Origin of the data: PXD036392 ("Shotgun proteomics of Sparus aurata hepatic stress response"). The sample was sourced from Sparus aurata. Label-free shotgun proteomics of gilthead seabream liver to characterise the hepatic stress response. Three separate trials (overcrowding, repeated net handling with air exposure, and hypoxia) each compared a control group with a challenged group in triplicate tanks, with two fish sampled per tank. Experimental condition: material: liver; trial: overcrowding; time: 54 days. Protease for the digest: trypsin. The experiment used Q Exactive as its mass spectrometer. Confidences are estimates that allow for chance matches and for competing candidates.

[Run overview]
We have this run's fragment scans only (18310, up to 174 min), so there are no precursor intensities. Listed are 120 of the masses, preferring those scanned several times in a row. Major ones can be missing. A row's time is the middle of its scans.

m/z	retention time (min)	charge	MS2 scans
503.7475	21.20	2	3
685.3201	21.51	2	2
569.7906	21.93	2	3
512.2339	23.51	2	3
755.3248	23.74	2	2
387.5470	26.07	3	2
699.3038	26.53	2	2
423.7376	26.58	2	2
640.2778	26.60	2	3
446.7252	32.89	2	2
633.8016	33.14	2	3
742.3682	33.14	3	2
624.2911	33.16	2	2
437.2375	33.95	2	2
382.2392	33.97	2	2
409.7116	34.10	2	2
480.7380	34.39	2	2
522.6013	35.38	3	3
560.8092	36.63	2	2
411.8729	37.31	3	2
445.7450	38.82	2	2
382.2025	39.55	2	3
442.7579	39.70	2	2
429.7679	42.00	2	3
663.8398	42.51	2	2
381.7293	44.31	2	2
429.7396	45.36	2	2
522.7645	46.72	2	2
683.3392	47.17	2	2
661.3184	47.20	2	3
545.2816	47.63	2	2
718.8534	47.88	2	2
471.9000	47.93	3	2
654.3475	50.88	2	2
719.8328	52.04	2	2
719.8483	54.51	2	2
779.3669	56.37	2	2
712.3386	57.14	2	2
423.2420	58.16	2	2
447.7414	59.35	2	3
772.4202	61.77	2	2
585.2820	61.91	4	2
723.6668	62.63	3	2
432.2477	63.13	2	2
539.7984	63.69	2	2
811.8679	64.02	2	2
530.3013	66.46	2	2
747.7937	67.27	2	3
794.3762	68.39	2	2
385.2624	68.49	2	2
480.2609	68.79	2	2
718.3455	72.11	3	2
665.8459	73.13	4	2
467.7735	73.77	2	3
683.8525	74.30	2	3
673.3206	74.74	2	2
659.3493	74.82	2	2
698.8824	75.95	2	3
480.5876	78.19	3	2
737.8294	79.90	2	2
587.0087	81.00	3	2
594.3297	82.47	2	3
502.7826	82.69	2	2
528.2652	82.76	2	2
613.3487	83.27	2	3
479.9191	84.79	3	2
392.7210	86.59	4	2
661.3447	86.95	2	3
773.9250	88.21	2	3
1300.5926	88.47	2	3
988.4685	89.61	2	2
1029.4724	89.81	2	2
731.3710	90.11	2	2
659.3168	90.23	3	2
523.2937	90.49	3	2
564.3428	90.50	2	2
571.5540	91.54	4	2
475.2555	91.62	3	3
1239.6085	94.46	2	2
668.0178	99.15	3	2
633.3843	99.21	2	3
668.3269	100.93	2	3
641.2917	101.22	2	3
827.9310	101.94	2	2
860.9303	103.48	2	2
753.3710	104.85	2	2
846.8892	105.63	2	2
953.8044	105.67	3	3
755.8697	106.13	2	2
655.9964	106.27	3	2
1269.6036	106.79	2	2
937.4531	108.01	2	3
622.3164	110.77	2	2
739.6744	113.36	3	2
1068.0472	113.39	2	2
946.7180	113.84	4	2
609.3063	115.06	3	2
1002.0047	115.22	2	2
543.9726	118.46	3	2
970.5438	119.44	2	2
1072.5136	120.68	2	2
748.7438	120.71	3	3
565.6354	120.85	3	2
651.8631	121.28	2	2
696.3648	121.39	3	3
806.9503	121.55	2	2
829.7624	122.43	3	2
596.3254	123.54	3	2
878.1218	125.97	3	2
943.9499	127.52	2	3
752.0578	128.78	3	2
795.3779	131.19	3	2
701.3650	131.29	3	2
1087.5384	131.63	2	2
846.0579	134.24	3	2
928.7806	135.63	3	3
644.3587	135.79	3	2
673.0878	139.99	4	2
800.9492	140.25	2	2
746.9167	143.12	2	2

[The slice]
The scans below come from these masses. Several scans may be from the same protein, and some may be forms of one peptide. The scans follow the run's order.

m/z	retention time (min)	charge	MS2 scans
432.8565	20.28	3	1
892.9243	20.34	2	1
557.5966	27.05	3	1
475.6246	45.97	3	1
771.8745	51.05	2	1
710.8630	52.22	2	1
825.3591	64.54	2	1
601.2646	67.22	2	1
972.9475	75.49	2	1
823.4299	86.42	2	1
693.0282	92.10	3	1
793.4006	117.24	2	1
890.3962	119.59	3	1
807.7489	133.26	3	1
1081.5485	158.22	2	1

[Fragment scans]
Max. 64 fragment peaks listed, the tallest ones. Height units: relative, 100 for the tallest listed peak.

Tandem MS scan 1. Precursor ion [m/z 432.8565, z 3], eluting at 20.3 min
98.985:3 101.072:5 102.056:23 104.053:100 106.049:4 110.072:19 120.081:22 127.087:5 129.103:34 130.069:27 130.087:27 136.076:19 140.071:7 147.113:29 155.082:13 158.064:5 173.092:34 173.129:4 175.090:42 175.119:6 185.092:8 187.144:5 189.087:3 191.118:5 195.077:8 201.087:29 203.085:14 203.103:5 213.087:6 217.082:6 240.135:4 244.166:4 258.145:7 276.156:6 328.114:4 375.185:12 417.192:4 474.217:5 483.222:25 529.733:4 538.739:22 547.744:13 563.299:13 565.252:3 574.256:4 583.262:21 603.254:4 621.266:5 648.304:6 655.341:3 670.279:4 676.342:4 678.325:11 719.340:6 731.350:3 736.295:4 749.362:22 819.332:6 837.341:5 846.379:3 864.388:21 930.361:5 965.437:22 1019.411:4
Rank 1: MAETDADRMEK (firm)
Annotated peaks: 104.053 is immonium M, 175.090 is a(2), 129.103 is y(1)-H2O, 173.092 is internal AE-CO, 147.113 is y(1), 201.087 is internal AE, 130.087 is y(1)-NH3, 130.069 is y(2)-NH3^2, 483.222 is y(8)^2, 102.056 is immonium E, 538.739 is y(9)-H2O^2, 749.362 is y(6), 965.437 is y(8), 864.388 is y(7), 583.262 is y(10)^2, 203.085 is b(2), 547.744 is y(9)^2, 563.299 is y(4), 375.185 is y(6)^2, 678.325 is y(5), 258.145 is y(2)-H2O, 217.082 is internal TD, 276.156 is y(2), 474.217 is y(8)-H2O^2, 574.256 is y(10)-H2O^2, 417.192 is internal RME, 189.087 is internal TD-CO, 731.350 is y(6)-H2O, 846.379 is y(7)-H2O

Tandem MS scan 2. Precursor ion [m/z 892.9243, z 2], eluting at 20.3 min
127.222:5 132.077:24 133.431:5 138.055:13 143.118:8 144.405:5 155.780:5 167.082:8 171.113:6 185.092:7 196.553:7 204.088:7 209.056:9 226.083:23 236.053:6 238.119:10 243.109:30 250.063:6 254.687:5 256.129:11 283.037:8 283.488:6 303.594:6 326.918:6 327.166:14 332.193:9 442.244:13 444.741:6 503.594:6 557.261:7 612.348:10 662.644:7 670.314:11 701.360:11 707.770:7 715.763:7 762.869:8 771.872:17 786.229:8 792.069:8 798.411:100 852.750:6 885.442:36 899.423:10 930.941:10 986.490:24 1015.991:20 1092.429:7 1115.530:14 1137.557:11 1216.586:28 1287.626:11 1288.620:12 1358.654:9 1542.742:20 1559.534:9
Rank 1: NQPSAATETSPPSGQGQK (firm)
Annotated peaks: 798.411 is y(8), 885.442 is y(9), 243.109 is b(2), 1216.586 is y(12), 986.490 is y(10), 226.083 is b(2)-NH3, 1542.742 is y(16), 771.872 is y(16)^2, 327.166 is internal PSAA, 1115.530 is y(11), 442.244 is y(4)-H2O, 1288.620 is y(13) isotope, 1287.626 is y(13), 256.129 is internal PSA, 670.314 is b(7), 701.360 is y(7), 238.119 is internal PSA-H2O, 1358.654 is y(14), 332.193 is y(3), 762.869 is y(16)-H2O^2, 167.082 is internal PS-H2O, 557.261 is internal PSAATE, 185.092 is internal PS

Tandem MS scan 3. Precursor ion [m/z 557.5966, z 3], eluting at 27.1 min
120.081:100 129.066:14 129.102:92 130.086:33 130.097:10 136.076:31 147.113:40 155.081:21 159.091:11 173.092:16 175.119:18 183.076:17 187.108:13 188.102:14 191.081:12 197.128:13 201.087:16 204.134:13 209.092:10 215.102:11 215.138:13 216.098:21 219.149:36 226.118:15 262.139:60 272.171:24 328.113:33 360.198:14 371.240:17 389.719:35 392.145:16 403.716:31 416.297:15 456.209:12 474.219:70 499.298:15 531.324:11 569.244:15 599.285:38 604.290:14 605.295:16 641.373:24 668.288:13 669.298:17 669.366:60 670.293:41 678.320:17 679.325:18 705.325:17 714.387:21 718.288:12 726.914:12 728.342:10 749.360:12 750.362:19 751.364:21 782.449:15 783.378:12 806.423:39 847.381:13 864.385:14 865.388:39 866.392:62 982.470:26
Rank 1: SQSRPLHFEDPDDK (firm)
Annotated peaks: 120.081 is immonium F, 129.102 is y(1)-H2O, 474.219 is y(4), 669.366 is b(6), 262.139 is y(2), 147.113 is y(1), 806.423 is b(7), 599.285 is b(10)^2, 130.086 is y(1)-NH3, 328.113 is internal DPD, 403.716 is b(7)^2, 641.373 is a(6), 216.098 is b(2), 705.325 is b(12)^2, 392.145 is internal FED, 188.102 is a(2), 456.209 is y(4)-H2O, 718.288 is y(6), 728.342 is y(12)^2

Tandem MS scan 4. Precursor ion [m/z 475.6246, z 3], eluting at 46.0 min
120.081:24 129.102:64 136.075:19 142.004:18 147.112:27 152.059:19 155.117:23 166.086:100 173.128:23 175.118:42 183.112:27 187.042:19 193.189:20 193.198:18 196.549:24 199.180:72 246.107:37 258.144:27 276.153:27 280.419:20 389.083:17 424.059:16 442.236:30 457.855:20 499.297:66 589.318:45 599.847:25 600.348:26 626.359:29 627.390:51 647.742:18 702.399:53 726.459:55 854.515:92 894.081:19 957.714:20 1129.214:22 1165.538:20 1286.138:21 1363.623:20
Rank 1: ILSGTVQVKPNIR (firm)
Annotated peaks: 854.515 is y(7), 199.180 is a(2), 499.297 is y(4), 726.459 is y(6), 627.390 is y(5), 175.118 is y(1), 246.107 is internal SGT, 258.144 is internal LSG, 600.348 is y(11)^2 isotope, 599.847 is y(11)^2

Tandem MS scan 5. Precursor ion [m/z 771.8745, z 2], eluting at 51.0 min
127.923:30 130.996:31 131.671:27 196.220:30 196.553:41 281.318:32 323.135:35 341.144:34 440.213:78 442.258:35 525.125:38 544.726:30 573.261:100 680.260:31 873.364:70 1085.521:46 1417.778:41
Rank 1: EGATVVLANDPDADR (tentative)
Annotated peaks: 573.261 is y(5), 440.213 is b(5)-H2O, 873.364 is y(8), 1085.521 is y(10), 341.144 is b(4)-H2O

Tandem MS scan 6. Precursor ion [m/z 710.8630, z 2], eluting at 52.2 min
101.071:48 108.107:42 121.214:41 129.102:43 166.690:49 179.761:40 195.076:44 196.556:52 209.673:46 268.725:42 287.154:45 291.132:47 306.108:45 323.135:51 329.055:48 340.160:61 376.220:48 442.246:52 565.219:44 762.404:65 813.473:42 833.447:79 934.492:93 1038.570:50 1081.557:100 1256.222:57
Rank 1: NPQFTATITSNAR (good)
Annotated peaks: 1081.557 is y(10), 934.492 is y(9), 833.447 is y(8), 762.404 is y(7), 340.160 is b(3), 323.135 is b(3)-NH3, 101.071 is immonium Q, 195.076 is b(2)-NH3

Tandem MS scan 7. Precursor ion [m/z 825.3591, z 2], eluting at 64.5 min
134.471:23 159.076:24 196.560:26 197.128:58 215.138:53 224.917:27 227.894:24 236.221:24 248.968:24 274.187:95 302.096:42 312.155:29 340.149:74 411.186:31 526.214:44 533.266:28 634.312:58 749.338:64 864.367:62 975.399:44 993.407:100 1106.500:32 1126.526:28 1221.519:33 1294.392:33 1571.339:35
Rank 1: ELDADIEDDTSGDVR (firm)
Annotated peaks: 993.407 is y(9), 274.187 is y(2), 340.149 is b(3)-H2O, 749.338 is y(7), 864.367 is y(8), 634.312 is y(6), 215.138 is a(2), 975.399 is y(9)-H2O, 526.214 is b(5)-H2O, 302.096 is internal DAD, 1221.519 is y(11), 1106.500 is y(10), 411.186 is b(4)-H2O, 533.266 is y(5)

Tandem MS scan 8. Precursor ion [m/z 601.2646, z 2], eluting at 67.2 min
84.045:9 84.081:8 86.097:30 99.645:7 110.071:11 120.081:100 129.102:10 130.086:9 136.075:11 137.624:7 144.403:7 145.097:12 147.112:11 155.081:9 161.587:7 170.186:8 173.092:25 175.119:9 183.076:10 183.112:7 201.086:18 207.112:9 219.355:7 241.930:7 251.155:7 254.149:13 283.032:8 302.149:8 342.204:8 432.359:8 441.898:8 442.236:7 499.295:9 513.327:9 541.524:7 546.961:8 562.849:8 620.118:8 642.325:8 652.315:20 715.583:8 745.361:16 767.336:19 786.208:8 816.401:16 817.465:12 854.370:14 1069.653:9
Rank 1: EAFSDGMMSVK (firm)
Annotated peaks: 120.081 is immonium F, 173.092 is a(2), 652.315 is y(6), 767.336 is y(7), 201.086 is b(2), 854.370 is y(8), 147.112 is y(1), 129.102 is y(1)-H2O, 183.076 is b(2)-H2O, 130.086 is y(1)-NH3, 84.045 is immonium E-H2O, 84.081 is immonium K-NH3

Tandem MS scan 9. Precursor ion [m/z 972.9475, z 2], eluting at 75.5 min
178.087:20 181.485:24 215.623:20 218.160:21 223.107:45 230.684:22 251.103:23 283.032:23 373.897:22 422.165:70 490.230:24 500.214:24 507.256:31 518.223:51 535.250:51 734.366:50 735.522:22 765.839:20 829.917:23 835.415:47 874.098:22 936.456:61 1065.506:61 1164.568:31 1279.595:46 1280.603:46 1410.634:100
Rank 1: SYGNIMDVETTGASAETAK (firm)
Annotated peaks: 1410.634 is y(14), 422.165 is b(4), 1065.506 is y(11), 936.456 is y(10), 535.250 is b(5), 518.223 is b(5)-NH3, 734.366 is y(8), 835.415 is y(9), 1280.603 is y(13) isotope, 1279.595 is y(13), 223.107 is a(2), 1164.568 is y(12), 507.256 is a(5), 251.103 is b(2)

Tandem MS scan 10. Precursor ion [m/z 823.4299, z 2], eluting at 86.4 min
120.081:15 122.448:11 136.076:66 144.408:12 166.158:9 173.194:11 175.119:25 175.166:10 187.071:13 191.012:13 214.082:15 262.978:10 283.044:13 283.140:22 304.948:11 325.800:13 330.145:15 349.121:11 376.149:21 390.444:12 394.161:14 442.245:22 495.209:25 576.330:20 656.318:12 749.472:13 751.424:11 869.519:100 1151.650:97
Rank 1: (+42.01)-STYTPGQPVTAVVQR (good)
Annotated peaks: 869.519 is y(8), 1151.650 is y(11), 136.076 is immonium Y, 175.119 is y(1), 495.209 is b(4), 283.140 is internal PGQ, 376.149 is b(3)-H2O, 576.330 is y(11)^2, 394.161 is b(3)

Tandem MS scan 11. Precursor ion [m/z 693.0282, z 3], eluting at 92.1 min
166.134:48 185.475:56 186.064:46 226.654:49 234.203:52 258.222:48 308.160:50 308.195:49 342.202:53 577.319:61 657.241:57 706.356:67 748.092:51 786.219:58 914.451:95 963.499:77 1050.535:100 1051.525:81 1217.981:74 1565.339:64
Rank 1: KLELSDNNLSGSLETLSEK (good)
Annotated peaks: 1050.535 is y(10), 914.451 is b(8), 963.499 is y(9), 706.356 is y(6), 577.319 is y(5)

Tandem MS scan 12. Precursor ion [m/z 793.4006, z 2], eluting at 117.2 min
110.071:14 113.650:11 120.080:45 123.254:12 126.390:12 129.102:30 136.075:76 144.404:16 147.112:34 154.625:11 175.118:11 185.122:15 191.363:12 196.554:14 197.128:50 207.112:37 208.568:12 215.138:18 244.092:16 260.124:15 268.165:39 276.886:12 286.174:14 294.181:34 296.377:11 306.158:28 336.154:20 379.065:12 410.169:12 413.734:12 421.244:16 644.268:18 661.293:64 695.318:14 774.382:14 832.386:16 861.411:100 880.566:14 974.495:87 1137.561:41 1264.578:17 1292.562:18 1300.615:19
Rank 1: LTAYYLSLPEEMR (firm)
Annotated peaks: 861.411 is y(7), 974.495 is y(8), 136.075 is immonium Y, 661.293 is y(5), 197.128 is b(2)-H2O, 1137.561 is y(9), 268.165 is b(3)-H2O, 306.158 is y(2), 336.154 is internal TAY, 1300.615 is y(10), 644.268 is y(5)-NH3, 215.138 is b(2), 286.174 is b(3), 774.382 is y(6), 175.118 is y(1)

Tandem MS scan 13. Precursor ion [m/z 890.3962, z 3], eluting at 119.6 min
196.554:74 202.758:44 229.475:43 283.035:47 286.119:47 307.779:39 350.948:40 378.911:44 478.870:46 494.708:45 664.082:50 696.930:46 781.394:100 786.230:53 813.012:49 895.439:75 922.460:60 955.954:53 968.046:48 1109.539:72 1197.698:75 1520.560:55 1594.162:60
Rank 1: DGWGDGGNAWGLM(+15.99)QVDVNPQGGGHTK (tentative)
Annotated peaks: 781.394 is y(8), 895.439 is y(9), 1109.539 is y(11), 955.954 is y(18)^2

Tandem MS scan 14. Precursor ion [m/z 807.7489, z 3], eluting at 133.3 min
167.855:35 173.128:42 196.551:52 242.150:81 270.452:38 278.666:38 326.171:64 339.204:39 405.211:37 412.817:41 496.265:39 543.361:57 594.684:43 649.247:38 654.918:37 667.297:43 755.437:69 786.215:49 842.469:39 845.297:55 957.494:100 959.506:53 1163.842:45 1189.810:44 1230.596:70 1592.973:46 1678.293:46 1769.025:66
Rank 1: LQYPIQTFSIGSEDSPDIIAAR (good)
Annotated peaks: 957.494 is y(9), 242.150 is b(2), 1230.596 is y(12), 755.437 is y(7), 326.171 is internal PDI, 543.361 is y(5), 842.469 is y(8), 405.211 is b(3)

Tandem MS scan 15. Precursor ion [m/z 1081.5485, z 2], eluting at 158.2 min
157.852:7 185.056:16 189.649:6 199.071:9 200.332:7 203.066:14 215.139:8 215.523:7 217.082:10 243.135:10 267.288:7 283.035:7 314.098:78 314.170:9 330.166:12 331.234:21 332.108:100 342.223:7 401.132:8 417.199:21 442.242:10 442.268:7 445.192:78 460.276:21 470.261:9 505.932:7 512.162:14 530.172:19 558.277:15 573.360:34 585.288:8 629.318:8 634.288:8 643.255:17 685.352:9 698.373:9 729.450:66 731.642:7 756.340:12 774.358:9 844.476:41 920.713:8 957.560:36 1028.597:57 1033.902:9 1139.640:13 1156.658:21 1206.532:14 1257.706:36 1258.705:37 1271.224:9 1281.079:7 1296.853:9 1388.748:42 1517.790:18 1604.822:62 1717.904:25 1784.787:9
Rank 1: DSEIISEMTQAIDGVLEALK (firm)
Annotated peaks: 332.108 is b(3), 445.192 is b(4), 314.098 is b(3)-H2O, 729.450 is y(7), 1604.822 is y(15), 1028.597 is y(10), 1388.748 is y(13), 844.476 is y(8), 1258.705 is y(12) isotope, 957.560 is y(9), 1257.706 is y(12), 573.360 is y(5), 1717.904 is y(16), 460.276 is y(4), 1156.658 is y(11), 417.199 is a(4), 331.234 is y(3), 1517.790 is y(14), 185.056 is b(2)-H2O, 558.277 is b(5), 203.066 is b(2), 1139.640 is y(11)-NH3, 330.166 is internal SEI, 756.340 is b(7)-H2O, 243.135 is internal EI, 217.082 is internal SE, 314.170 is internal LEA, 774.358 is b(7), 199.071 is internal SE-H2O, 215.139 is internal EI-CO, 442.268 is y(4)-H2O

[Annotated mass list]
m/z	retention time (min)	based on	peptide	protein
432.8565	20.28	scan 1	MAETDADRMEK	lys
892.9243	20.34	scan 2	NQPSAATETSPPSGQGQK	si:ch73-173p19.1
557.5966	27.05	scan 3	SQSRPLHFEDPDDK	APOB
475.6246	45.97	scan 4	ILSGTVQVKPNIR	Flavin-containing monooxygenase (A0A671V0K1)
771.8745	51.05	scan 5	EGATVVLANDPDADR (uncertain)	PGM2, if the peptide is right
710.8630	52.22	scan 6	NPQFTATITSNAR	APOB
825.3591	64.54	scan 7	ELDADIEDDTSGDVR	a variant or close relative of anxa13
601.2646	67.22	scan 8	EAFSDGMMSVK	ASNS
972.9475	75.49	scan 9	SYGNIMDVETTGASAETAK	lys
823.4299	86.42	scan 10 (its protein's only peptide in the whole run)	(+42.01)-STYTPGQPVTAVVQR	TAX1BP3 (rests on one peptide)
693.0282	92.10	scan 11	KLELSDNNLSGSLETLSEK	ANP32E
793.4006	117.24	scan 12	LTAYYLSLPEEMR	ASNS
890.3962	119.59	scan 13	DGWGDGGNAWGLM(+15.99)QVDVNPQGGGHTK (uncertain)	lys, if the peptide is right
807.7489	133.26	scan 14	LQYPIQTFSIGSEDSPDIIAAR	ASNS
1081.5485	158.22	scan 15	DSEIISEMTQAIDGVLEALK	APOB

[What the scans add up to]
- Scans 1 and 9: 2 peptides of Lysozyme g (lys, B2RFG5). These scans cover residues 2-20 and 35-45 of its 188 residues. Scan 13 may belong here too.
- Scans 3, 6 and 15: 3 peptides of Apolipoprotein B (APOB, A0A671VIR8). These scans cover residues 292-305, 2521-2540 and 2719-2731 of its 4385 residues.
- Scans 8, 12 and 14: 3 peptides of Asparagine synthetase [glutamine-hydrolyzing] (ASNS, A0A671WEI7). These scans cover residues 279-300, 425-437 and 468-478 of its 561 residues.